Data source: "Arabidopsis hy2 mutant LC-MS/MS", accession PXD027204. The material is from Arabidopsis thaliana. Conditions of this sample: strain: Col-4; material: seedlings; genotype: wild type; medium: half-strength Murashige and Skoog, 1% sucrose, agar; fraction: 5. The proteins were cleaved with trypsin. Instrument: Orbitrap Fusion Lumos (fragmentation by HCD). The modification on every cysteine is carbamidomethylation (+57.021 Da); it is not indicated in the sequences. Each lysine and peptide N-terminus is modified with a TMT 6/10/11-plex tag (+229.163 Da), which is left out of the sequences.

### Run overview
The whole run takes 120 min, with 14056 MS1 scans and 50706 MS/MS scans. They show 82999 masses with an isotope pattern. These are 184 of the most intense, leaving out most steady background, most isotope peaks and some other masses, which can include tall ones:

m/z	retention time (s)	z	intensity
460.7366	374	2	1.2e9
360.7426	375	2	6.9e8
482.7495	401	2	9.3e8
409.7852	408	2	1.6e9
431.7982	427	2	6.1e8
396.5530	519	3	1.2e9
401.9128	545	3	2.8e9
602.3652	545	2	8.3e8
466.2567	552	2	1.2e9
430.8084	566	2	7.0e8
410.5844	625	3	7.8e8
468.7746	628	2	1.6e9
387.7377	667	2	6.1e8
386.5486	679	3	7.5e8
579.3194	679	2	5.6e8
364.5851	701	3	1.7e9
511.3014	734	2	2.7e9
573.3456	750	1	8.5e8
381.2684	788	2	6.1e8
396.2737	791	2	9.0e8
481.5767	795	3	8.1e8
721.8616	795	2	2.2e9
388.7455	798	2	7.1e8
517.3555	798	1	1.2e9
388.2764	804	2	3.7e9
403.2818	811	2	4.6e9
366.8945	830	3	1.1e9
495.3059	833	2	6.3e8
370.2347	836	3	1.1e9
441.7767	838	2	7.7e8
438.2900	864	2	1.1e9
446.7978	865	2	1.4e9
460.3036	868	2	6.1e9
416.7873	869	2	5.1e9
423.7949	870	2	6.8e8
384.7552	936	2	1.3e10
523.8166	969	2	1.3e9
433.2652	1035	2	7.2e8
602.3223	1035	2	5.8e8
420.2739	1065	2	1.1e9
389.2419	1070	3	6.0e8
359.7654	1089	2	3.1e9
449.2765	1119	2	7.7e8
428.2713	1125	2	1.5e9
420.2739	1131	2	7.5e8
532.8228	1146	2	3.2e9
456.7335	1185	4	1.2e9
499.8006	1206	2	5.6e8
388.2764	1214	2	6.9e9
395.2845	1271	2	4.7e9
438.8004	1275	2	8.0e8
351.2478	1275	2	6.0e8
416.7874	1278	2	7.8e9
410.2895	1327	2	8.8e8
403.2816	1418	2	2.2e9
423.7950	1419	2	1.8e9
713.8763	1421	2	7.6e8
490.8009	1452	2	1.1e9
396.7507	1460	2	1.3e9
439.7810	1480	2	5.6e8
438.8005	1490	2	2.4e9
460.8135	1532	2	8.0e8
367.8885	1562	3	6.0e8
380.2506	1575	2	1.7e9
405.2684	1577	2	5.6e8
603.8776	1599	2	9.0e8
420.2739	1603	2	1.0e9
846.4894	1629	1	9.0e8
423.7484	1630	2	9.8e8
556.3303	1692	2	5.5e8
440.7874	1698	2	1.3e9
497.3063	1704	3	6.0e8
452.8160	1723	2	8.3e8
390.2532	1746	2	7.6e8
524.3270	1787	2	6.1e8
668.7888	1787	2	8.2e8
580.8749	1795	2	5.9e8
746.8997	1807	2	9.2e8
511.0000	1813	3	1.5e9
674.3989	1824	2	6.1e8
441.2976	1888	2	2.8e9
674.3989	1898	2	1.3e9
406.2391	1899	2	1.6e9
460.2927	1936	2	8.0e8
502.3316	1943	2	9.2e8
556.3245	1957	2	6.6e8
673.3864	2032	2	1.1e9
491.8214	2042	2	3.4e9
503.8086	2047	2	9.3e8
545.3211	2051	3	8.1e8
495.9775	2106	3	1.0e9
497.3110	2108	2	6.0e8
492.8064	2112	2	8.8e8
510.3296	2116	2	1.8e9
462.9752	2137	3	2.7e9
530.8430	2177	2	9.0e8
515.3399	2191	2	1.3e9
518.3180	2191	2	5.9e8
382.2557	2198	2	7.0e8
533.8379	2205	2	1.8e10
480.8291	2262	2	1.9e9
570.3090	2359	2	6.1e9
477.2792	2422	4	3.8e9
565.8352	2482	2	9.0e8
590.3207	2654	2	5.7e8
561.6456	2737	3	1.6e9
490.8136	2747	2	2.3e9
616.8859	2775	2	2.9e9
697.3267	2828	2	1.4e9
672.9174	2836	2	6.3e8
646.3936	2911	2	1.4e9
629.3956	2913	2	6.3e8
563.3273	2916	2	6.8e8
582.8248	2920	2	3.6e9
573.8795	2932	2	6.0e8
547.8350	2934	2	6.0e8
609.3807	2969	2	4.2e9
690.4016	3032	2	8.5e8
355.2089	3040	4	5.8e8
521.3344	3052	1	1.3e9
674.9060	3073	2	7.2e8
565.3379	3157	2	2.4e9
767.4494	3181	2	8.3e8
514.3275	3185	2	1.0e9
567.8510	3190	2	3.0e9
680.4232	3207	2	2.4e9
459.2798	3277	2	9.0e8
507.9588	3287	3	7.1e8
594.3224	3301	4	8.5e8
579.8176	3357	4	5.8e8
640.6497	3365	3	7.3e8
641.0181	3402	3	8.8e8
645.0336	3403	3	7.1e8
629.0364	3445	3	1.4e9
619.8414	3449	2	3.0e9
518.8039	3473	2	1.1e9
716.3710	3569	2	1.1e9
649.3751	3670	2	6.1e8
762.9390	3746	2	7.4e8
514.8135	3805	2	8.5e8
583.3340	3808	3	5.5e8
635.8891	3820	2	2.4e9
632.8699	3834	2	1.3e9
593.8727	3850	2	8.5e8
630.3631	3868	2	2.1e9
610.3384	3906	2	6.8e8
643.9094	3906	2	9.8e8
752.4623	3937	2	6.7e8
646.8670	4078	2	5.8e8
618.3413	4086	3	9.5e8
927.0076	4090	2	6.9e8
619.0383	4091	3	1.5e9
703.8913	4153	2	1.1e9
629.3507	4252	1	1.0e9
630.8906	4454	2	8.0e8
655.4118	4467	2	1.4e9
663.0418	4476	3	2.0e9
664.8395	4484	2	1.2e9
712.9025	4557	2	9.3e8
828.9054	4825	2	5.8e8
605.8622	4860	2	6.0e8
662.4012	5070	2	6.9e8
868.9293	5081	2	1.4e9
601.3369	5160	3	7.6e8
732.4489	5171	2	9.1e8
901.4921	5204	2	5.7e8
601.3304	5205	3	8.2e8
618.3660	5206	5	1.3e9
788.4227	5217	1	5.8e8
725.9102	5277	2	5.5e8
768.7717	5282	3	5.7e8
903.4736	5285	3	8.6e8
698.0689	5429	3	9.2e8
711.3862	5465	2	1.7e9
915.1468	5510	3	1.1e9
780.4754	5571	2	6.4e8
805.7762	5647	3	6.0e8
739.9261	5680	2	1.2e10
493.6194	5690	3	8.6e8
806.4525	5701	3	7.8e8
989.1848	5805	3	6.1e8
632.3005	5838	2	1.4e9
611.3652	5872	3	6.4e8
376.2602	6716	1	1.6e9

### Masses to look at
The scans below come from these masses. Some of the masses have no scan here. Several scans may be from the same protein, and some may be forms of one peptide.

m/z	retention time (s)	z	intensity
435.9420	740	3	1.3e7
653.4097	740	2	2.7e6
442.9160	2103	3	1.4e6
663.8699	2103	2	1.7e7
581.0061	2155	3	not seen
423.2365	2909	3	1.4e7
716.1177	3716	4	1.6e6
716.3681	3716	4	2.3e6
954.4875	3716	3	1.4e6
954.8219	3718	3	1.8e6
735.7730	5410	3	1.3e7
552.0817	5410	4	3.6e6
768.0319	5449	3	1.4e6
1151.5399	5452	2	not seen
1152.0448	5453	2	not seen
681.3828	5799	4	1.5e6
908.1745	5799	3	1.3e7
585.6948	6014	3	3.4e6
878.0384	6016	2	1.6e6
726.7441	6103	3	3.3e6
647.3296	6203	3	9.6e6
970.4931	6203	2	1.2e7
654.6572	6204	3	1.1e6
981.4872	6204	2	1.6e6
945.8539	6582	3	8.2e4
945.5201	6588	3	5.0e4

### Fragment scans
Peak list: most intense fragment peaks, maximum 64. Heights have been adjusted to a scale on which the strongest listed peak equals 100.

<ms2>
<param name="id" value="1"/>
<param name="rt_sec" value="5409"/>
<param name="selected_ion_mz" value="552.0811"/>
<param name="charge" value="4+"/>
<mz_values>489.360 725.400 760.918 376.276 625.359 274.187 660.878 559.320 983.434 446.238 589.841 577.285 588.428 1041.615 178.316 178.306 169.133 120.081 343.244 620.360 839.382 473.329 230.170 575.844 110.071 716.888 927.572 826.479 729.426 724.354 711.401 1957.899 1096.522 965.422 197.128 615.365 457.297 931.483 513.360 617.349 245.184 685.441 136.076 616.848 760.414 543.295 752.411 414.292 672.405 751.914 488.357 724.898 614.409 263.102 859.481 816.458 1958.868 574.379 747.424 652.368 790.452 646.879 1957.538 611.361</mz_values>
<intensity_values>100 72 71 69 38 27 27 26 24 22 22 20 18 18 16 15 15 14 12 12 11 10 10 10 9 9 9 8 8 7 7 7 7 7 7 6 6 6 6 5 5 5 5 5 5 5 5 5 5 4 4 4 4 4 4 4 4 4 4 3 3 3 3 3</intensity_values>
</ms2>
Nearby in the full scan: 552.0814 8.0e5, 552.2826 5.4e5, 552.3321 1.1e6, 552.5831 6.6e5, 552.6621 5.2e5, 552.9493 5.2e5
Candidates:
- ALVTALENHAAEAPVLK - high
Protein: MA3 DOMAIN-CONTAINING TRANSLATION REGULATORY FACTOR 3 (MRF3, Q8W4Q4)
Peak identities: {"489.360": "y2", "725.400": "b12++", "760.918": "b13++", "376.276": "y1", "625.359": "b10++", "660.878": "b11++", "589.841": "b9++", "588.428": "y3", "1041.615": "b8", "169.133": "int PV-CO", "343.244": "y4++", "230.170": "tag ion", "110.071": "immonium H", "716.888": "b12-NH3++", "927.572": "b7", "197.128": "int PV", "513.360": "b3", "617.349": "b10-NH3++ M+1", "245.184": "y2++", "685.441": "b5", "616.848": "b10-NH3++", "752.411": "b13-NH3++", "414.292": "b2", "751.914": "b13-H2O++", "614.409": "b4", "652.368": "b11-NH3++"}
Probable second peptide in the scan: DTMFDSGLLGDVR, 3+, precursor 552.28. Ions: y2 274.187, y4 446.238, y5 559.320, b3 577.285, y6 672.405, b4 724.354, y7 729.426, y8 816.458, b5 839.382, y9 931.483, b7 983.434, b8 1096.522

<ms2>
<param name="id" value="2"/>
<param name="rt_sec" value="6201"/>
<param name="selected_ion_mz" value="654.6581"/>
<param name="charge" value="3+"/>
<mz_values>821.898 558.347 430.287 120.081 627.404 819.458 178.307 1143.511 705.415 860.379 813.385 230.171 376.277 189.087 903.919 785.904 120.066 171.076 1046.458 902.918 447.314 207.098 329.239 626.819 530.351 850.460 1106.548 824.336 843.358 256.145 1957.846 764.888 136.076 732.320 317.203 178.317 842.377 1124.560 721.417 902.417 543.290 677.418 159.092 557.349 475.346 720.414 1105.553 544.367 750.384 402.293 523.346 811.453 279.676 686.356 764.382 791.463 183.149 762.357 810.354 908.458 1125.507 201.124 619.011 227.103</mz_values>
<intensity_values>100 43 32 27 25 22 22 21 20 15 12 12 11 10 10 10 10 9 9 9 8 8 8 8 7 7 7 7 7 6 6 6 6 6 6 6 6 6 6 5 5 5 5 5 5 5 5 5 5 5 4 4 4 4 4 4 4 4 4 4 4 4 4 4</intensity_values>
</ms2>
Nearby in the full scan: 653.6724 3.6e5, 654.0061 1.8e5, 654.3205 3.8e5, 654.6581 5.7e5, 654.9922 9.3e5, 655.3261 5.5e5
Candidates:
- SIQFNPWQFQDLST with a sodium ion in place of a proton (+21.982 Da); the site is not settled - fairly high
Protein: Oxysterol-binding protein-related protein 3B (ORP3B, Q9SR33)
Peak identities: {"558.347": "b3", "430.287": "b2", "120.081": "immonium F", "819.458": "b5", "1143.511": "y9", "705.415": "b4", "860.379": "y7", "230.171": "tag ion", "189.087": "y2-H2O", "120.066": "y1", "1046.458": "y8", "207.098": "y2", "530.351": "a3", "824.336": "int PWQFQD(na)", "843.358": "y7-NH3", "732.320": "y6", "317.203": "b1", "677.418": "a4", "159.092": "immonium W", "402.293": "a2", "791.463": "a5", "1125.507": "y9-H2O"}

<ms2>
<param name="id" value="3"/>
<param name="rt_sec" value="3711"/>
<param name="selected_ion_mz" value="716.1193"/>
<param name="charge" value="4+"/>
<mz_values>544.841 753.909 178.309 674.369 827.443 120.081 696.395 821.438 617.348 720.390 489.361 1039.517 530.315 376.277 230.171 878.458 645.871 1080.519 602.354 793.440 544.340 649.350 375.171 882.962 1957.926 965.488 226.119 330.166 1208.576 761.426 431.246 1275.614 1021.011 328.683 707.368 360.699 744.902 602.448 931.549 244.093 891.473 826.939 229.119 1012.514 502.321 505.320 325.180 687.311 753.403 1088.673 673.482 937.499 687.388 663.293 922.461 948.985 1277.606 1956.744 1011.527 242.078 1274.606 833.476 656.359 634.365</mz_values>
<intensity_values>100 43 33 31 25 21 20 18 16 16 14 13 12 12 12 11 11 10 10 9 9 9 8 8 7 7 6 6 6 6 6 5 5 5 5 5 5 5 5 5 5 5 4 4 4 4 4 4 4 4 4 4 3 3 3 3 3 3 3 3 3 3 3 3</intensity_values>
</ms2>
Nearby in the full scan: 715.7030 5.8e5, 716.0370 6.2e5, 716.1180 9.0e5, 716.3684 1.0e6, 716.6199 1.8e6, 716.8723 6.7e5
Candidates:
- SNVSGFGSDQFDTSDPKEEK - high
Protein: Protein NRT1/ PTR FAMILY 6.4 (NPF6.4, Q9LVE0)
Peak identities: {"544.841": "y5++", "753.909": "y9++", "674.369": "b5", "827.443": "y10++", "120.081": "immonium F", "696.395": "y8++", "821.438": "b6", "617.348": "b4", "530.315": "b3", "376.277": "y1", "230.171": "tag ion", "878.458": "b7", "645.871": "y7++", "1080.519": "b9", "602.354": "y6++", "793.440": "a6", "882.962": "y11-NH3++", "965.488": "b8", "1208.576": "b10", "431.246": "b2", "1021.011": "y14++", "744.902": "y9-H2O++", "244.093": "int DQ", "891.473": "y11++", "502.321": "a3", "505.320": "y2", "1088.673": "y5", "937.499": "a8", "687.388": "y8-H2O++", "948.985": "y12++", "656.359": "b5-H2O", "634.365": "y3"}

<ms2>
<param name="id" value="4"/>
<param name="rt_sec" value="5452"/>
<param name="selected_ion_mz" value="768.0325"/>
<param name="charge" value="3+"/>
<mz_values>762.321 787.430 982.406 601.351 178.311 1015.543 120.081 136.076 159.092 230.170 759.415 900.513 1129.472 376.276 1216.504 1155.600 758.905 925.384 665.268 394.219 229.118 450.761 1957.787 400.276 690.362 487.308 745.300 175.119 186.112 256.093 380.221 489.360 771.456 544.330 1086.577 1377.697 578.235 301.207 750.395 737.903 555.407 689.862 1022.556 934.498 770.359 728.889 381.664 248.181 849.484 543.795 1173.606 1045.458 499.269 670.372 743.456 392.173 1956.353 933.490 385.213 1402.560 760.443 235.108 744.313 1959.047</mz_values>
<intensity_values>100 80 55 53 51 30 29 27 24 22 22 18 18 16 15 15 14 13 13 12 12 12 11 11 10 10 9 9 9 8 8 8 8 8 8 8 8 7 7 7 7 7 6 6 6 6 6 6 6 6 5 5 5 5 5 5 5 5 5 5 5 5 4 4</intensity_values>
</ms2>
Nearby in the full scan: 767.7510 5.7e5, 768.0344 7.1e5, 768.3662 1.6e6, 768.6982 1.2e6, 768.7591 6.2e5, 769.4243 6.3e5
Candidates:
- AVSGGWLDASFGYPSGECGR - high
Protein: MA3 DOMAIN-CONTAINING TRANSLATION REGULATORY FACTOR 3 (MRF3, Q8W4Q4)
Peak identities: {"762.321": "y7", "787.430": "b6", "982.406": "y9", "601.351": "b5", "1015.543": "b8", "120.081": "immonium F", "136.076": "immonium Y", "159.092": "immonium W", "230.170": "tag ion", "900.513": "b7", "1129.472": "y10", "1216.504": "y11", "1155.600": "b10-H2O", "925.384": "y8", "665.268": "y6", "229.118": "int LD", "400.276": "b2", "487.308": "b3", "745.300": "y7-NH3", "175.119": "y1", "544.330": "b4", "1086.577": "b9", "1377.697": "b12", "578.235": "y5", "301.207": "b1", "381.664": "y7++", "1173.606": "b10", "392.173": "y3", "1402.560": "y13", "235.108": "int SF", "744.313": "y7-H2O"}

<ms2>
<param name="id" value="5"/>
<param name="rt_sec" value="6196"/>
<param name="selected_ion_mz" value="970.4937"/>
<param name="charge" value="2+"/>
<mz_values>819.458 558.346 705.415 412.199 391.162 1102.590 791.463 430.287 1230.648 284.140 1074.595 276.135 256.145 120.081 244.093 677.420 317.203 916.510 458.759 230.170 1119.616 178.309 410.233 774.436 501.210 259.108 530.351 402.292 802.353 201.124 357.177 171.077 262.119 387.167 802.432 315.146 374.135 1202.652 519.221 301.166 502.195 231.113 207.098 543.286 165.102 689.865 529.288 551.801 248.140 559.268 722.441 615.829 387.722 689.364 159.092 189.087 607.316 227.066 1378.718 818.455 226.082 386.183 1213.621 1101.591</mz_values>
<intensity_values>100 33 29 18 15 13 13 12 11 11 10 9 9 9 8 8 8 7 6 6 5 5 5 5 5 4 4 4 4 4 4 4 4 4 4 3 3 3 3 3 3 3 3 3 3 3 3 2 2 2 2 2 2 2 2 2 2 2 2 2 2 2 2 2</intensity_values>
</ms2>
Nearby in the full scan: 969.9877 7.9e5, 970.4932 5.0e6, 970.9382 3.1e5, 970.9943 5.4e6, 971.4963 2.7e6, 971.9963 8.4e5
Compared with scan 2, this peptide measures about 21.98 Da lighter. The peaks in common include that scan's b1, b2, b3, b4, b5 and y2.
Candidates:
- SIQFNPWQFQDLST - high
Protein: Oxysterol-binding protein-related protein 3B (ORP3B, Q9SR33)
Peak identities: {"819.458": "b5", "558.346": "b3", "705.415": "b4", "412.199": "int PWQ", "391.162": "int FQD", "1102.590": "b7", "791.463": "a5", "430.287": "b2", "1230.648": "b8", "284.140": "int PW", "1074.595": "a7", "276.135": "int QF", "256.145": "int PW-CO", "120.081": "immonium F", "244.093": "int QD", "677.420": "a4", "317.203": "b1", "916.510": "b6", "230.170": "tag ion", "530.351": "a3", "402.292": "a2", "802.353": "int PWQFQD", "201.124": "int LS", "357.177": "int QDL", "262.119": "int FN", "802.432": "b5-NH3", "315.146": "int WQ", "1202.652": "a8", "519.221": "int QFQD", "207.098": "y2", "248.140": "int QF-CO", "559.268": "int PWQF", "159.092": "immonium W", "189.087": "y2-H2O", "1213.621": "b8-NH3"}

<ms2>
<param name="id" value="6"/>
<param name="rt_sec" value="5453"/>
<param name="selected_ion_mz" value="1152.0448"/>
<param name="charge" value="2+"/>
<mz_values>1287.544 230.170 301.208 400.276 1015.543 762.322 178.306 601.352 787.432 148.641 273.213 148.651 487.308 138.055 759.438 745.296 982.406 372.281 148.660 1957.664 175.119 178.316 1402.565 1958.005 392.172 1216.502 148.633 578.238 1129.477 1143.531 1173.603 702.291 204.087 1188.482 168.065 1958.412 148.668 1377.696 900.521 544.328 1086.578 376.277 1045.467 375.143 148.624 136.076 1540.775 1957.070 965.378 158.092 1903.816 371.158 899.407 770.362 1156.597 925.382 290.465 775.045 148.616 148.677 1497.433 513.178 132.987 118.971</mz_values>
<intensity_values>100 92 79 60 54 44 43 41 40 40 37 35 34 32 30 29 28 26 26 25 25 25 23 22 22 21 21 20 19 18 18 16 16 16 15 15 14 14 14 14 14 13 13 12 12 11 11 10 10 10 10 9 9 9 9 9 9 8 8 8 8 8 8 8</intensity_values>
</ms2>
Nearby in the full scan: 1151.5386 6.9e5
Candidates:
- AVSGGWLDASFGYPSGECGR as its M+1 isotope - high
Protein: MA3 DOMAIN-CONTAINING TRANSLATION REGULATORY FACTOR 3 (MRF3, Q8W4Q4)
Peak identities: {"1287.544": "y12", "230.170": "tag ion", "301.208": "b1", "400.276": "b2", "1015.543": "b8", "762.322": "y7", "601.352": "b5", "787.432": "b6", "273.213": "a1", "487.308": "b3", "759.438": "a6", "745.296": "y7-NH3", "982.406": "y9", "372.281": "a2", "175.119": "y1", "1402.565": "y13", "392.172": "y3", "1216.502": "y11", "578.238": "y5", "1129.477": "y10", "1173.603": "b10", "1377.696": "b12", "900.521": "b7", "544.328": "b4", "1086.578": "b9", "375.143": "y3-NH3", "136.076": "immonium Y", "1540.775": "b13", "965.378": "y9-NH3", "158.092": "y1-NH3", "371.158": "int PSGE", "925.382": "y8"}

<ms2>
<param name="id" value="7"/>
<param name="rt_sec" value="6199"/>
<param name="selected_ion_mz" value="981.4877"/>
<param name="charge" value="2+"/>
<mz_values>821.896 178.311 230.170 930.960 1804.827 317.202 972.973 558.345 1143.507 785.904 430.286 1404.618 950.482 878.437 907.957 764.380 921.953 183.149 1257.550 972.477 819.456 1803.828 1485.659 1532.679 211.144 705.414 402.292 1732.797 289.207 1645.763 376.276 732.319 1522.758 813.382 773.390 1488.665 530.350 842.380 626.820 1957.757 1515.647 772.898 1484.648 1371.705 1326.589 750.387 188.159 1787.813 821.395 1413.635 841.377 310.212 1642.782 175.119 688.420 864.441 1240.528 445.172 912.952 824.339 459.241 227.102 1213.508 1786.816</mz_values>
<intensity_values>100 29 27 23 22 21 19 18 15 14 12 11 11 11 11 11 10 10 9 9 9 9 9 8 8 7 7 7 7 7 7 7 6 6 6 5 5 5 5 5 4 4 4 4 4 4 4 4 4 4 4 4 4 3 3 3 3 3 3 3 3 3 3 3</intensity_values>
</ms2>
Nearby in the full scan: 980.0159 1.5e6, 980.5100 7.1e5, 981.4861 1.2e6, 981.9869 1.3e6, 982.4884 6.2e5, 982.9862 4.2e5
The same neutral mass as scan 2, at another charge and at about the same time. Shared peaks include scan 2's b1, b2, b3, b4, b5, y6 and y9.
Candidates:
- SIQFNPWQFQDLST + a sodium ion in place of a proton (+21.982 Da) (site open) - fairly high
Protein: Oxysterol-binding protein-related protein 3B (ORP3B, Q9SR33)
Peak identities: {"230.170": "tag ion", "317.202": "b1", "972.973": "precursor-NH3++", "558.345": "b3", "1143.507": "y9", "430.286": "b2", "1404.618": "y11", "1257.550": "y10", "972.477": "precursor-H2O++", "819.456": "b5", "1532.679": "y12", "705.414": "b4", "402.292": "a2", "289.207": "a1", "1645.763": "y13", "732.319": "y6", "530.350": "a3", "1515.647": "y12-NH3", "1642.782": "b11", "1240.528": "y10-NH3", "824.339": "int PWQFQD(na)"}

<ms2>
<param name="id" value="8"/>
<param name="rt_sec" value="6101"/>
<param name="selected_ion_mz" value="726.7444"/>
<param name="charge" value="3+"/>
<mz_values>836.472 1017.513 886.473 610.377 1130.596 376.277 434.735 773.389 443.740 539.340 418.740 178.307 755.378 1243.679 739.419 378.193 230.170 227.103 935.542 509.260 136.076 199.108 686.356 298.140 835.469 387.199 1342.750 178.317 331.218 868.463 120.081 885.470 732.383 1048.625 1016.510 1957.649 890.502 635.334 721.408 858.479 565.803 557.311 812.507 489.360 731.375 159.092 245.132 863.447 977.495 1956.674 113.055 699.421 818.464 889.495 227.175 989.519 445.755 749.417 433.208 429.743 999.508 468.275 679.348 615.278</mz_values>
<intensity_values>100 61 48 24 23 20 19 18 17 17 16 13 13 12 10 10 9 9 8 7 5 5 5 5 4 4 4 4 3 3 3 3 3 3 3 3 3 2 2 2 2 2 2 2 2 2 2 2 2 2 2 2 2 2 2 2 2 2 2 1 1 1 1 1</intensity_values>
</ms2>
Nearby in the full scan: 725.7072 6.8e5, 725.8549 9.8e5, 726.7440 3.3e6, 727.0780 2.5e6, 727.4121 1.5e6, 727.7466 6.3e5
Candidates:
- TPEESLMILVPEAYK - high
Protein: Ferredoxin-dependent glutamate synthase 2, chloroplastic (GLU2, Q9T0P4)
Peak identities: {"836.472": "y5", "1017.513": "b7", "886.473": "b6", "610.377": "y3", "1130.596": "b8", "376.277": "y1", "773.389": "b5", "539.340": "y2", "418.740": "y5++", "755.378": "b5-H2O", "1243.679": "b9", "739.419": "y4", "230.170": "tag ion", "227.103": "int PE", "935.542": "y6", "136.076": "immonium Y", "199.108": "int PE-CO", "686.356": "b4", "298.140": "int PEA", "1342.750": "b10", "331.218": "b1", "868.463": "b6-H2O", "1048.625": "y7", "721.408": "y4-H2O", "858.479": "a6", "557.311": "b3", "245.132": "int LM", "818.464": "y5-H2O", "227.175": "int IL", "989.519": "a7", "999.508": "b7-H2O", "468.275": "y6++"}

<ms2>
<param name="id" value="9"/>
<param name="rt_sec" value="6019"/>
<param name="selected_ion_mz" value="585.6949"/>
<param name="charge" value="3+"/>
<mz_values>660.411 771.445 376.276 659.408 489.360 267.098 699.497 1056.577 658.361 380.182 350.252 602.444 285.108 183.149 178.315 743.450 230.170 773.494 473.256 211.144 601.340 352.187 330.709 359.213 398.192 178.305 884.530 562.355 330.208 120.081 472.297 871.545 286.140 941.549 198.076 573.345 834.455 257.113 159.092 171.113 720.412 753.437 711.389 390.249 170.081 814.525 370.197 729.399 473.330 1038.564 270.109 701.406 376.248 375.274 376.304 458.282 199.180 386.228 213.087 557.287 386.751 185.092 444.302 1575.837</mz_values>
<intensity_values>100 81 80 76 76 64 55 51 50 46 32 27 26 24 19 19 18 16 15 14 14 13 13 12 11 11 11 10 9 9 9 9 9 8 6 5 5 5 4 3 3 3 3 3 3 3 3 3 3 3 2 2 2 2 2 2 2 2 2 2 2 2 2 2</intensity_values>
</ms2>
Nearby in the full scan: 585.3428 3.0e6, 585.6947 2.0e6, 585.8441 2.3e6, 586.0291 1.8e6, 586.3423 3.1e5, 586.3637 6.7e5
Candidates:
- ELEGLLGDPLLK - high
Protein: Ferredoxin-dependent glutamate synthase 2, chloroplastic (GLU2, Q9T0P4)
Peak identities: {"771.445": "b5", "376.276": "y1", "489.360": "y2", "699.497": "y4", "1056.577": "b8", "658.361": "b4", "350.252": "y4++", "602.444": "y3", "183.149": "int PL-CO", "743.450": "a5", "230.170": "tag ion", "211.144": "int PL", "601.340": "b3", "359.213": "b1", "884.530": "b6", "472.297": "b2", "871.545": "y6", "286.140": "int LGD", "941.549": "b7", "573.345": "a3", "171.113": "int GL", "753.437": "b5-H2O", "814.525": "y5", "1038.564": "b8-H2O", "270.109": "int GDP", "213.087": "int DP", "185.092": "int DP-CO", "444.302": "a2"}

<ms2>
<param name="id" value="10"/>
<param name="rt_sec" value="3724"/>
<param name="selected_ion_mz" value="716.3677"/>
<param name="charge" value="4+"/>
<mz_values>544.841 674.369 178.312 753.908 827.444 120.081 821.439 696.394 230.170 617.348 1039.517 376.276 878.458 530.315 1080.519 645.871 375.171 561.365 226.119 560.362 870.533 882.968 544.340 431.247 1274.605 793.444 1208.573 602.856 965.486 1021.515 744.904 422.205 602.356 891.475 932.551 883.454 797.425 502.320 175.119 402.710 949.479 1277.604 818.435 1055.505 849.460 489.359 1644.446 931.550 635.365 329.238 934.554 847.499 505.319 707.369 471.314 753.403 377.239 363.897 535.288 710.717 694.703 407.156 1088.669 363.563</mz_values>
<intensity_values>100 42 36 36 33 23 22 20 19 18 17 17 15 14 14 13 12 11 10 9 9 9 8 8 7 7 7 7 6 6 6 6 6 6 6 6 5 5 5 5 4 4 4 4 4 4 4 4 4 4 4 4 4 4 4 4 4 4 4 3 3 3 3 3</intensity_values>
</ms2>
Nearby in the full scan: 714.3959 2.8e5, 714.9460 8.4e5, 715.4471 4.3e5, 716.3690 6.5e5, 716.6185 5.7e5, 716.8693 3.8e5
Candidates:
- SNVSGFGSDQFDTSDPKEEK as its M+1 isotope - high
Protein: Protein NRT1/ PTR FAMILY 6.4 (NPF6.4, Q9LVE0)
Peak identities: {"544.841": "y5++", "674.369": "b5", "753.908": "y9++", "827.444": "y10++", "120.081": "immonium F", "821.439": "b6", "696.394": "y8++", "230.170": "tag ion", "617.348": "b4", "376.276": "y1", "878.458": "b7", "530.315": "b3", "1080.519": "b9", "645.871": "y7++", "431.247": "b2", "793.444": "a6", "1208.573": "b10", "602.856": "y6++ M+1", "965.486": "b8", "744.904": "y9-H2O++", "602.356": "y6++", "891.475": "y11++", "502.320": "a3", "818.435": "y10-H2O++", "505.319": "y2", "363.897": "y5+++ M+1", "407.156": "int FGSD", "1088.669": "y5", "363.563": "y5+++"}

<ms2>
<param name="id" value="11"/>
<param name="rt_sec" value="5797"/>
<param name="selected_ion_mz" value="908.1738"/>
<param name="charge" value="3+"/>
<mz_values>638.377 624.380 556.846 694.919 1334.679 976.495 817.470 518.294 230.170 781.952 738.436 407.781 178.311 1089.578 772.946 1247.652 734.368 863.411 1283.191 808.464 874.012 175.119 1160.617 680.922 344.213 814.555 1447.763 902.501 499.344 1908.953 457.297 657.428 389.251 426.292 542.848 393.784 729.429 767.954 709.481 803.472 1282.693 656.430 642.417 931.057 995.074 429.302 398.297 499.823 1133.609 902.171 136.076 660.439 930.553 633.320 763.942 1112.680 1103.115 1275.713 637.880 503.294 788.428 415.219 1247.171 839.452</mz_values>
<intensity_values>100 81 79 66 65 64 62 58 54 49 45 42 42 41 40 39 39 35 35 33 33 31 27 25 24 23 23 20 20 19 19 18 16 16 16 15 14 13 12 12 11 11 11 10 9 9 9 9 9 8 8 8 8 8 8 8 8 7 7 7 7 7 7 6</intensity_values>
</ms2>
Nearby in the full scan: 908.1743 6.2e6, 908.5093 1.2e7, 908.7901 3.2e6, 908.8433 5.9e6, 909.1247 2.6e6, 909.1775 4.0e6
Candidates:
- NLKPSNYLSSAILETDETLR - high
Protein: Ferredoxin-dependent glutamate synthase 2, chloroplastic (GLU2, Q9T0P4)
Peak identities: {"638.377": "b7++", "556.846": "b6++", "694.919": "b8++", "1334.679": "y12", "976.495": "y8", "817.470": "b11++", "518.294": "y4", "230.170": "tag ion", "781.952": "b10++", "738.436": "b9++", "407.781": "b3++", "1089.578": "y9", "772.946": "b10-H2O++", "1247.652": "y11", "734.368": "y6", "863.411": "y7", "808.464": "b11-H2O++", "874.012": "b12++", "175.119": "y1", "1160.617": "y10", "344.213": "b1", "814.555": "b3", "1447.763": "y13", "902.501": "precursor-NH3+++", "1908.953": "y17", "457.297": "b2", "389.251": "y3", "729.429": "b9-H2O++", "931.057": "b13++ M+1", "995.074": "b14++", "429.302": "a2", "499.823": "b5++", "1133.609": "y18++", "902.171": "precursor-H2O+++", "136.076": "immonium Y", "930.553": "b13++", "633.320": "y5", "1112.680": "b6", "1103.115": "b16++"}

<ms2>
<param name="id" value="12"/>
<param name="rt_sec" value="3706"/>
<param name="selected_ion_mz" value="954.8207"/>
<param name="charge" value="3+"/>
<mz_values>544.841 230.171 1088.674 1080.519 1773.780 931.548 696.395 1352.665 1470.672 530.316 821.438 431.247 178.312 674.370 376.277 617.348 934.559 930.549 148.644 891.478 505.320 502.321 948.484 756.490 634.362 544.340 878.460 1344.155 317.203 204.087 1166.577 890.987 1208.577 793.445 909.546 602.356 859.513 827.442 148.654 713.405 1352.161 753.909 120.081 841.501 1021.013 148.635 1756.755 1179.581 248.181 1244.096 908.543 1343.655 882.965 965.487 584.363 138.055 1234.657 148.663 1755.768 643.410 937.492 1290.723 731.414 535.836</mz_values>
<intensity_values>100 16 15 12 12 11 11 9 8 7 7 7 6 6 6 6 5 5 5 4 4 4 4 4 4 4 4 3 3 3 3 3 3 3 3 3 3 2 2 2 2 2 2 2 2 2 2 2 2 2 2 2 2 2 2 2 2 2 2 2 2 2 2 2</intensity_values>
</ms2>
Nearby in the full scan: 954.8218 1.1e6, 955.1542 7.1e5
Candidates:
- SNVSGFGSDQFDTSDPKEEK as its M+1 isotope - high
Protein: Protein NRT1/ PTR FAMILY 6.4 (NPF6.4, Q9LVE0)
Peak identities: {"544.841": "y5++", "230.171": "tag ion", "1088.674": "y5", "1080.519": "b9", "1773.780": "b15", "696.395": "y8++", "1470.672": "b12", "530.316": "b3", "821.438": "b6", "431.247": "b2", "674.370": "b5", "376.277": "y1", "617.348": "b4", "891.478": "y11++", "505.320": "y2", "502.321": "a3", "948.484": "precursor-H2O+++", "634.362": "y3", "878.460": "b7", "317.203": "b1", "1166.577": "y17++", "1208.577": "b10", "793.445": "a6", "602.356": "y6++", "827.442": "y10++", "713.405": "int PKEE", "753.909": "y9++", "120.081": "immonium F", "1021.013": "y14++", "1756.755": "b15-NH3", "882.965": "y11-NH3++", "965.487": "b8", "584.363": "int PKE", "1755.768": "b15-H2O", "937.492": "a8", "535.836": "y5-H2O++"}

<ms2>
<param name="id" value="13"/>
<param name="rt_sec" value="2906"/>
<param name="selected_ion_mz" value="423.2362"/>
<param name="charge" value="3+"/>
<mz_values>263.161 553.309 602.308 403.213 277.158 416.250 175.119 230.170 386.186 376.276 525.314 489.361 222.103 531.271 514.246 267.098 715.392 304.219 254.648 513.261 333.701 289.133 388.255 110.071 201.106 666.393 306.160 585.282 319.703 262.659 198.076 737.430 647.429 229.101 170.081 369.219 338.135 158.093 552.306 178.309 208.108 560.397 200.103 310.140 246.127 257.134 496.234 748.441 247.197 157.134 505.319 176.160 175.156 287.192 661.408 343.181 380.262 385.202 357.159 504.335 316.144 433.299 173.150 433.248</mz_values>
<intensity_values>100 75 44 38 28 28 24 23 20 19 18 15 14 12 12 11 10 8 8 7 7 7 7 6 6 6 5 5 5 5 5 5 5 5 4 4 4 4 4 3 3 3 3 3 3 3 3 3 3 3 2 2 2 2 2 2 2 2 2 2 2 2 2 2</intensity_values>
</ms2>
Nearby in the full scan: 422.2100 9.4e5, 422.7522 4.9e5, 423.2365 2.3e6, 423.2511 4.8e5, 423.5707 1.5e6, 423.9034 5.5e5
Candidates:
- WHLAQPMR - high
Protein: Ferredoxin-dependent glutamate synthase 2, chloroplastic (GLU2, Q9T0P4)
Peak identities: {"553.309": "b2", "602.308": "y5", "403.213": "y3", "277.158": "b2++", "416.250": "b1", "175.119": "y1", "230.170": "tag ion", "386.186": "y3-NH3", "525.314": "a2", "531.271": "y4", "514.246": "y4-NH3", "715.392": "y6", "513.261": "y4-H2O", "333.701": "b3++", "289.133": "y2-NH3", "388.255": "a1", "110.071": "immonium H", "201.106": "int PM-CO", "666.393": "b3", "306.160": "y2", "585.282": "y5-NH3", "737.430": "b4", "229.101": "int PM", "369.219": "b4++", "158.093": "y1-NH3", "200.103": "int AQ", "385.202": "y3-H2O", "357.159": "int QPM", "433.248": "b5++"}

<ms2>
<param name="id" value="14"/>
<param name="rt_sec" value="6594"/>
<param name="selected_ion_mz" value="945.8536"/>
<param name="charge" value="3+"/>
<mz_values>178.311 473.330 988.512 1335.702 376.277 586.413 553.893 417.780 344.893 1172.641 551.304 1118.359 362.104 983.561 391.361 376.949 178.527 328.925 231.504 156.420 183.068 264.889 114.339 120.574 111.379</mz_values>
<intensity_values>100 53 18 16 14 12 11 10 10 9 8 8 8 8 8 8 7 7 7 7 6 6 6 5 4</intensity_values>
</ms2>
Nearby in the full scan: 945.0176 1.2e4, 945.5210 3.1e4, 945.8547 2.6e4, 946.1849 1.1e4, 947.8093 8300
Candidates:
- NVAAGMTGGLAYLLDEDDTLLPK - low
- NVAAGMTGGLAYILDEDNTLLPK as its M+1 isotope - very low
The evidence is split between these peptides.
Peak identities (top candidate): {"473.330": "y2", "988.512": "b9", "1335.702": "b12", "376.277": "y1", "586.413": "y3", "1172.641": "b11"}

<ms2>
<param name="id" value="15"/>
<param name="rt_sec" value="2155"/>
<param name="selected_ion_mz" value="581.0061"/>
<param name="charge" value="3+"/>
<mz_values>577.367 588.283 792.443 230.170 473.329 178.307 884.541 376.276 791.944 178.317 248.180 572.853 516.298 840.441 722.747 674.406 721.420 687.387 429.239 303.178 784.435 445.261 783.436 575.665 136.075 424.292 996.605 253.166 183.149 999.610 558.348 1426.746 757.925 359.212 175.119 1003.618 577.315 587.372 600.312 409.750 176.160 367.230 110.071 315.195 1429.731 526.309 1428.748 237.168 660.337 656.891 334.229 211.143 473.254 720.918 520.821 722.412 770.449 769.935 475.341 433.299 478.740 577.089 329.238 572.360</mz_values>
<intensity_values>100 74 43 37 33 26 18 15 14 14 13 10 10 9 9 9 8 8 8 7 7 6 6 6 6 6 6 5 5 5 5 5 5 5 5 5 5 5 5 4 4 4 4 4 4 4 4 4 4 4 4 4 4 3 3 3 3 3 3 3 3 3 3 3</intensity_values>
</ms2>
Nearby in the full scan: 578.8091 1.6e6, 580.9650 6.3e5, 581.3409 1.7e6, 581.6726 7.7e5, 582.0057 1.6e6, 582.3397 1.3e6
Candidates:
- ENDIRPISNPK - high
Protein: Ferredoxin-dependent glutamate synthase 2, chloroplastic (GLU2, Q9T0P4)
Peak identities: {"577.367": "y8++", "588.283": "b3", "230.170": "tag ion", "473.329": "y2", "884.541": "y6", "376.276": "y1", "840.441": "b5-NH3", "674.406": "y4", "429.239": "b5++", "445.261": "a2", "183.149": "int PI-CO", "359.212": "b1", "587.372": "y3", "237.168": "y2++", "211.143": "int PI", "473.254": "b2", "520.821": "y7++"}

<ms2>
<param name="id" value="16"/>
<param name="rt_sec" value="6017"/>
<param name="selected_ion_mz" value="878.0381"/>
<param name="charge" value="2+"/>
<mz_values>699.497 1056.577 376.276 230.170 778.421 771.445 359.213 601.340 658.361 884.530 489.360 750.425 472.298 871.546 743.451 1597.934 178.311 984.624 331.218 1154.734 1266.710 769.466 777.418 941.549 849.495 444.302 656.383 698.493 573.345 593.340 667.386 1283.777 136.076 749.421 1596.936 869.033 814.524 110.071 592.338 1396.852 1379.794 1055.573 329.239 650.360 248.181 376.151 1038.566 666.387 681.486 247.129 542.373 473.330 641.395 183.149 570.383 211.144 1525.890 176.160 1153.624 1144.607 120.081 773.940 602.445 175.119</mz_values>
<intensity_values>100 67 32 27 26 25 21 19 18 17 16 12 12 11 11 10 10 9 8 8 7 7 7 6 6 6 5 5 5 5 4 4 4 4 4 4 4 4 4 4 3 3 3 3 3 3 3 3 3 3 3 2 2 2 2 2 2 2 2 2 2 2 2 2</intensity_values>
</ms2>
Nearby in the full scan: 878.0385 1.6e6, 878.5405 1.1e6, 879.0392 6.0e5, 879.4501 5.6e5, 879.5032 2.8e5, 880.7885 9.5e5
The same neutral mass as scan 9, at another charge and at about the same time. The peaks in common include scan 9's b7, b8, y1, y2, y3, y4, y5 and y6.
Candidates:
- ELEGLLGDPLLK - high
Protein: Ferredoxin-dependent glutamate synthase 2, chloroplastic (GLU2, Q9T0P4)
Peak identities: {"699.497": "y4", "1056.577": "b8", "376.276": "y1", "230.170": "tag ion", "771.445": "b5", "359.213": "b1", "601.340": "b3", "658.361": "b4", "884.530": "b6", "489.360": "y2", "472.298": "b2", "871.546": "y6", "743.451": "a5", "984.624": "y7", "331.218": "a1", "1154.734": "y9", "1266.710": "b10", "941.549": "b7", "444.302": "a2", "573.345": "a3", "1283.777": "y10", "869.033": "precursor-H2O++", "814.524": "y5", "1396.852": "y11", "1379.794": "b11", "1038.566": "b8-H2O", "681.486": "y4-H2O", "183.149": "int PL-CO", "211.144": "int PL", "1153.624": "b9", "602.445": "y3"}

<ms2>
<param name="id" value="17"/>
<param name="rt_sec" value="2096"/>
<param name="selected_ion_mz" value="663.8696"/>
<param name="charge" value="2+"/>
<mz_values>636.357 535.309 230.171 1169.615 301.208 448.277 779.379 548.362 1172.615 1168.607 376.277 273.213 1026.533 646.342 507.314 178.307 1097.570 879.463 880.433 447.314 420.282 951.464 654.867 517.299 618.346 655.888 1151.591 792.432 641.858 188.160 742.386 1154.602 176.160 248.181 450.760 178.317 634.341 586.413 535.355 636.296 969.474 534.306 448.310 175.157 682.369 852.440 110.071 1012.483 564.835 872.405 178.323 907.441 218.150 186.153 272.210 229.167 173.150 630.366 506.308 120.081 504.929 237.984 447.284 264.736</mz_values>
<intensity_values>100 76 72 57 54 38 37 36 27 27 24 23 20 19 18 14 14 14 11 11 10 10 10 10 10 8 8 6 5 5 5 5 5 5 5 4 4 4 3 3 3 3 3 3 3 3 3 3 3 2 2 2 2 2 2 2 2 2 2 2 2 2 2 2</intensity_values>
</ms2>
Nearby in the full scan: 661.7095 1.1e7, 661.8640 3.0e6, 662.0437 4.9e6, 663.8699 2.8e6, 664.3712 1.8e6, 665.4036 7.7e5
Candidates:
- AFSEDTAK - high
Protein: Ferredoxin-dependent glutamate synthase 2, chloroplastic (GLU2, Q9T0P4)
Peak identities: {"535.309": "b3", "230.171": "tag ion", "301.208": "b1", "448.277": "b2", "779.379": "b5", "548.362": "y3", "376.277": "y1", "273.213": "a1", "1026.533": "y7", "646.342": "b4-H2O", "507.314": "a3", "879.463": "y6", "880.433": "b6", "447.314": "y2", "420.282": "a2", "951.464": "b7", "654.867": "precursor-H2O++", "517.299": "b3-H2O", "792.432": "y5", "120.081": "immonium F"}

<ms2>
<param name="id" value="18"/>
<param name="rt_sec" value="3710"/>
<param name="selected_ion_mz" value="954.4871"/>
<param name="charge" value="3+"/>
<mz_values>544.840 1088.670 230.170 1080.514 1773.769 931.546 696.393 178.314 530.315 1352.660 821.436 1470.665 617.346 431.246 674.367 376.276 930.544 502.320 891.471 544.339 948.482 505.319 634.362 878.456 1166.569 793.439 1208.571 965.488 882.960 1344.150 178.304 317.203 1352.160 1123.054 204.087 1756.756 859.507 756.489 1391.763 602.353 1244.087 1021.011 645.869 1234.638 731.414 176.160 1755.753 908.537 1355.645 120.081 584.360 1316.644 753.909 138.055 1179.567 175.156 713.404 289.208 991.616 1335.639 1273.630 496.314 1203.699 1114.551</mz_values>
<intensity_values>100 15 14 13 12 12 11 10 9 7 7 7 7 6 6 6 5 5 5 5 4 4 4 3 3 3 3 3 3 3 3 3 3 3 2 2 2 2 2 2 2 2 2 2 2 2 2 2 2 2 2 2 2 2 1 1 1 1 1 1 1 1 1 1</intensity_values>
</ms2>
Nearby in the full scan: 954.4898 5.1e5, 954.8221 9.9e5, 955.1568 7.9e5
The same neutral mass as scan 3, in a different charge state and at about the same time. Shared peaks include scan 3's y5, y5++, y6++, y7++, y8++, y9++, y11++ and y14++.
Candidates:
- SNVSGFGSDQFDTSDPKEEK - high
Protein: Protein NRT1/ PTR FAMILY 6.4 (NPF6.4, Q9LVE0)
Peak identities: {"544.840": "y5++", "1088.670": "y5", "230.170": "tag ion", "1080.514": "b9", "1773.769": "b15", "696.393": "y8++", "530.315": "b3", "821.436": "b6", "1470.665": "b12", "617.346": "b4", "431.246": "b2", "674.367": "b5", "376.276": "y1", "502.320": "a3", "891.471": "y11++", "948.482": "precursor-H2O+++", "505.319": "y2", "634.362": "y3", "878.456": "b7", "1166.569": "y17++", "793.439": "a6", "1208.571": "b10", "965.488": "b8", "882.960": "y11-NH3++", "317.203": "b1", "1123.054": "y16++", "1756.756": "b15-NH3", "602.353": "y6++", "1021.011": "y14++", "645.869": "y7++", "1755.753": "b15-H2O", "1355.645": "b11", "120.081": "immonium F", "584.360": "int PKE", "753.909": "y9++", "713.404": "int PKEE", "289.208": "a1", "991.616": "y4", "496.314": "y4++", "1203.699": "y6", "1114.551": "b17++"}

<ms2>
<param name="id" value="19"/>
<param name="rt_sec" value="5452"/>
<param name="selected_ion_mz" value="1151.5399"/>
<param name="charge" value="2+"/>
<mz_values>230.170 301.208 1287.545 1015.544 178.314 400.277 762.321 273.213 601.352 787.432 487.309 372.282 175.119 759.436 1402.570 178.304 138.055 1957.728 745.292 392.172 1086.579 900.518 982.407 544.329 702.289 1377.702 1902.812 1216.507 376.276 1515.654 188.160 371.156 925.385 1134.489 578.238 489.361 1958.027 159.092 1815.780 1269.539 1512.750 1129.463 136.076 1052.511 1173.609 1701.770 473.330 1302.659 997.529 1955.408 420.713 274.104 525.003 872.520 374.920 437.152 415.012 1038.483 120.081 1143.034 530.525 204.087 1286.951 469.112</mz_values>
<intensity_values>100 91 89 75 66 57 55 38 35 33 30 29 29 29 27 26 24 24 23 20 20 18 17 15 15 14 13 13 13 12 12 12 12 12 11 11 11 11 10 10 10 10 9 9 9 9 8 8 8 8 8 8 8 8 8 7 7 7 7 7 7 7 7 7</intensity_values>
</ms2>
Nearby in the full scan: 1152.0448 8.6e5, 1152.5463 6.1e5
Same neutral mass as scan 4, at another charge and at about the same time. Recurring here: that scan's y1, y3, y5, y7, y8, y9, y11 and y13.
Candidates:
- AVSGGWLDASFGYPSGECGR - high
Protein: MA3 DOMAIN-CONTAINING TRANSLATION REGULATORY FACTOR 3 (MRF3, Q8W4Q4)
Peak identities: {"230.170": "tag ion", "301.208": "b1", "1287.545": "y12", "1015.544": "b8", "400.277": "b2", "762.321": "y7", "273.213": "a1", "601.352": "b5", "787.432": "b6", "487.309": "b3", "372.282": "a2", "175.119": "y1", "759.436": "a6", "1402.570": "y13", "745.292": "y7-NH3", "392.172": "y3", "1086.579": "b9", "900.518": "b7", "982.407": "y9", "544.329": "b4", "1377.702": "b12", "1902.812": "y18", "1216.507": "y11", "1515.654": "y14", "371.156": "int PSGE", "925.385": "y8", "578.238": "y5", "159.092": "immonium W", "1815.780": "y17", "1269.539": "y12-H2O", "136.076": "immonium Y", "1173.609": "b10", "1302.659": "b11-H2O", "997.529": "b8-H2O", "274.104": "int DAS", "872.520": "a7", "120.081": "immonium F", "1143.034": "precursor-NH3++"}

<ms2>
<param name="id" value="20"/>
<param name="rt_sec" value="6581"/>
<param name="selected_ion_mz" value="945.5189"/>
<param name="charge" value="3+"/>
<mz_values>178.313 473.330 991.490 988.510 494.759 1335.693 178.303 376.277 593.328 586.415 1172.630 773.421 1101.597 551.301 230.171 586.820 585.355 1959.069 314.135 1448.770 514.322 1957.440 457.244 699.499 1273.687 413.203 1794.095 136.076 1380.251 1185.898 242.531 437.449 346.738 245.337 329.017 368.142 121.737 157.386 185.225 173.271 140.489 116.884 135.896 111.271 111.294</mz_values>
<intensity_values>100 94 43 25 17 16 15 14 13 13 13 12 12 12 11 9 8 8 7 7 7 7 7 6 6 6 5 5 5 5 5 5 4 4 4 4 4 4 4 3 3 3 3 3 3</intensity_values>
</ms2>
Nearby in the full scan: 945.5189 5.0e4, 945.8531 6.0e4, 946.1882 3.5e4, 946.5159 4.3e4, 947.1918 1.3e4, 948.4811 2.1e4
Candidates:
- NVAAGMTGGLAYILDEDNTLLPK - high
Protein: Ferredoxin-dependent glutamate synthase 2, chloroplastic (GLU2, Q9T0P4)
Peak identities: {"473.330": "y2", "988.510": "b9", "1335.693": "b12", "376.277": "y1", "586.415": "y3", "1172.630": "b11", "773.421": "b6", "1101.597": "b10", "230.171": "tag ion", "585.355": "b4", "1448.770": "b13", "514.322": "b3", "699.499": "y4", "1273.687": "y9", "136.076": "immonium Y"}

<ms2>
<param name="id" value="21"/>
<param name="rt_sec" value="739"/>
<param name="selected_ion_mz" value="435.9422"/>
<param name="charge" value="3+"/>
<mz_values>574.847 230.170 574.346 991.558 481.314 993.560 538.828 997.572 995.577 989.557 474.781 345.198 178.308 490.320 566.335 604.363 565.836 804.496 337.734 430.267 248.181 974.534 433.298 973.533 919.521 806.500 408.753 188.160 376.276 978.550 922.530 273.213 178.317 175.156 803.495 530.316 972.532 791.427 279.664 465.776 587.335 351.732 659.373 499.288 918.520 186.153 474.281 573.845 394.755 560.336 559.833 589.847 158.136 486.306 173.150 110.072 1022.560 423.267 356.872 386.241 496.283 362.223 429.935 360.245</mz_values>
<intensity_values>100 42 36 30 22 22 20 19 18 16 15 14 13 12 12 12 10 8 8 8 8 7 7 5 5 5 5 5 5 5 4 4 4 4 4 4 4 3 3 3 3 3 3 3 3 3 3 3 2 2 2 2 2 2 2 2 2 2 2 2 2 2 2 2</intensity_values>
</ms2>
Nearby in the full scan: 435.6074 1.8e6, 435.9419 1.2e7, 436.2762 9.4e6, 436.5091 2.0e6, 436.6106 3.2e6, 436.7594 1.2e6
Candidates:
- KDGGGGK - low
Protein: MA3 DOMAIN-CONTAINING TRANSLATION REGULATORY FACTOR 3 (MRF3, Q8W4Q4), if the peptide is right
Peak identities: {"230.170": "tag ion", "490.320": "y3", "604.363": "y5", "430.267": "precursor-NH3+++", "433.298": "y2", "408.753": "b4++", "376.276": "y1", "530.316": "y4-NH3", "465.776": "b6++", "587.335": "y5-NH3", "351.732": "b2++", "429.935": "precursor-H2O+++"}

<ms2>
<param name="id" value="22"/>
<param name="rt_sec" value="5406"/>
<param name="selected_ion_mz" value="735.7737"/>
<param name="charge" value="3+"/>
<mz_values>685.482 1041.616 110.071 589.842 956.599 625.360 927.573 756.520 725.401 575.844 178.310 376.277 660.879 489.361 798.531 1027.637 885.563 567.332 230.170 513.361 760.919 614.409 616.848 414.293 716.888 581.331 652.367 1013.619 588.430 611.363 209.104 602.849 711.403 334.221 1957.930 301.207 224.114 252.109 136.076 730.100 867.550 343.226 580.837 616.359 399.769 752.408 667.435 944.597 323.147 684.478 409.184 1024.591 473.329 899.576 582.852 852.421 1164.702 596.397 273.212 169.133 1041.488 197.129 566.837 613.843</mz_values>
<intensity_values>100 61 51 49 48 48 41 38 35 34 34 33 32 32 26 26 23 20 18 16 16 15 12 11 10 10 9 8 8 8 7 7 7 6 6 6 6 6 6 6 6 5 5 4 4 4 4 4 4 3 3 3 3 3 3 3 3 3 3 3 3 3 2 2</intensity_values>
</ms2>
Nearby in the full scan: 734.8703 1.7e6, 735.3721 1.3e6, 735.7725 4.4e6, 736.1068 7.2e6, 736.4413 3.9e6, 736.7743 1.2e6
The same neutral mass as scan 1, in a different charge state and at about the same time. Recurring here: that scan's b9++, b10++, b11++, b12++, b13++, y1, y2 and y3.
Candidates:
- ALVTALENHAAEAPVLK - high
Protein: MA3 DOMAIN-CONTAINING TRANSLATION REGULATORY FACTOR 3 (MRF3, Q8W4Q4)
Peak identities: {"685.482": "y4", "1041.616": "b8", "110.071": "immonium H", "589.842": "b9++", "956.599": "y7", "625.360": "b10++", "927.573": "b7", "756.520": "y5", "725.401": "b12++", "376.277": "y1", "660.879": "b11++", "489.361": "y2", "798.531": "b6", "1027.637": "y8", "885.563": "y6", "230.170": "tag ion", "513.361": "b3", "760.919": "b13++", "614.409": "b4", "616.848": "b10-NH3++", "414.293": "b2", "716.888": "b12-NH3++", "581.331": "b9-NH3++", "652.367": "b11-NH3++", "1013.619": "a8", "588.430": "y3", "209.104": "int HA", "301.207": "b1", "224.114": "int NH-CO", "252.109": "int NH", "730.100": "precursor-NH3+++", "867.550": "y6-H2O", "580.837": "b9-H2O++", "616.359": "b10-H2O++", "752.408": "b13-NH3++", "667.435": "b5-H2O", "323.147": "int NHA", "409.184": "int HAAE", "1024.591": "b8-NH3", "899.576": "a7", "582.852": "y9++", "1164.702": "y9", "596.397": "b4-H2O", "273.212": "a1", "169.133": "int PV-CO", "197.129": "int PV"}

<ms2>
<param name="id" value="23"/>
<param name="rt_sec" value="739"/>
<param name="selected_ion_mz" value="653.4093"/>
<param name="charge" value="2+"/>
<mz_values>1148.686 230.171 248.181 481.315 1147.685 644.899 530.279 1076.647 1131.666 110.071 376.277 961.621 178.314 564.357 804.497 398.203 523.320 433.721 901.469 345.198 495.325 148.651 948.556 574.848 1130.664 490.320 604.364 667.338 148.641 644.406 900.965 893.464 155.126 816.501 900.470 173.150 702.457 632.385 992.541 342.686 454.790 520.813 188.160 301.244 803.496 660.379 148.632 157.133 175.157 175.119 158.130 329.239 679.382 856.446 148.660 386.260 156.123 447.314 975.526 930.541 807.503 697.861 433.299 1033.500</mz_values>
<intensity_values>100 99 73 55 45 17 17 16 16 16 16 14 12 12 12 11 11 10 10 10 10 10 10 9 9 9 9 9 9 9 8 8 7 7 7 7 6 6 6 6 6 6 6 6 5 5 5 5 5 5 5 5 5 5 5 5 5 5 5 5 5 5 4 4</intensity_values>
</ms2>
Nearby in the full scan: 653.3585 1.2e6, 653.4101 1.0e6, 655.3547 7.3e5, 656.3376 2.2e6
Candidates:
- DKGGGGK - very low
- KDGGGGK - very low
Two adjacent residues could be the other way round.
Peak identities (top candidate): {"230.171": "tag ion", "481.315": "y6++", "644.899": "precursor-NH3++", "376.277": "y1", "961.621": "y6", "345.198": "b1", "490.320": "y3", "604.364": "y5", "644.406": "precursor-H2O++", "816.501": "b4", "702.457": "b2", "930.541": "b6", "433.299": "y2"}

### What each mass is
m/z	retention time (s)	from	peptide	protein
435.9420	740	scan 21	KDGGGGK (only a guess)	MRF3, if the peptide is right
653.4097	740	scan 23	DKGGGGK (only a guess)	-
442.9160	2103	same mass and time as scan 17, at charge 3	AFSEDTAK	GLU2
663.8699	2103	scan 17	AFSEDTAK	GLU2
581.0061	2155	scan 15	ENDIRPISNPK	GLU2
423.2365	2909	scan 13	WHLAQPMR	GLU2
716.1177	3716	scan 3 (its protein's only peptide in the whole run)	SNVSGFGSDQFDTSDPKEEK	NPF6.4 (rests on one peptide)
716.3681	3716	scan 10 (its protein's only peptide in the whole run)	SNVSGFGSDQFDTSDPKEEK as its M+1 isotope	NPF6.4 (rests on one peptide)
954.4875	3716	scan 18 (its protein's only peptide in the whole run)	SNVSGFGSDQFDTSDPKEEK	NPF6.4 (rests on one peptide)
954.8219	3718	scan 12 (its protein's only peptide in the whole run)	SNVSGFGSDQFDTSDPKEEK as its M+1 isotope	NPF6.4 (rests on one peptide)
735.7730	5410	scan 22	ALVTALENHAAEAPVLK	MRF3
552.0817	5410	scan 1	ALVTALENHAAEAPVLK	MRF3
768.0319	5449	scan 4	AVSGGWLDASFGYPSGECGR	MRF3
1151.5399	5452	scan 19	AVSGGWLDASFGYPSGECGR	MRF3
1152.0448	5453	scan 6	AVSGGWLDASFGYPSGECGR as its M+1 isotope	MRF3
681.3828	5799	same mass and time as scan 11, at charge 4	NLKPSNYLSSAILETDETLR	GLU2
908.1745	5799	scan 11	NLKPSNYLSSAILETDETLR	GLU2
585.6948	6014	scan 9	ELEGLLGDPLLK	GLU2
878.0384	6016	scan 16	ELEGLLGDPLLK	GLU2
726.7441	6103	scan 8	TPEESLMILVPEAYK	GLU2
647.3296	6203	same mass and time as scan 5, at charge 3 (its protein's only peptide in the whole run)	SIQFNPWQFQDLST	ORP3B (rests on one peptide)
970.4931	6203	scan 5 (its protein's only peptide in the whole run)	SIQFNPWQFQDLST	ORP3B (rests on one peptide)
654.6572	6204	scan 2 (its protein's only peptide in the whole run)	SIQFNPWQFQDLST, carrying a sodium ion in place of a proton (+21.982 Da) at an undetermined site	ORP3B (rests on one peptide)
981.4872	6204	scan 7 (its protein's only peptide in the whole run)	SIQFNPWQFQDLST with a sodium ion in place of a proton (+21.982 Da); the site is not settled	ORP3B (rests on one peptide)
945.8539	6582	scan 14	NVAAGMTGGLAYLLDEDDTLLPK (uncertain)	-
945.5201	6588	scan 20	NVAAGMTGGLAYILDEDNTLLPK	GLU2

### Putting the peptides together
- Scans 1, 4, 6, 19 and 22: 2 peptides of MA3 DOMAIN-CONTAINING TRANSLATION REGULATORY FACTOR 3 (MRF3, Q8W4Q4). These scans cover residues 321-337 and 385-404 of its 702 residues. Scan 21 may belong here too.
- Scans 8, 9, 11, 13, 15, 16, 17 and 20: 7 peptides of Ferredoxin-dependent glutamate synthase 2, chloroplastic (GLU2, Q9T0P4). These scans cover residues 327-334, 368-378, 398-412, 537-556, 661-672, 884-891 and 1520-1542 of its 1629 residues.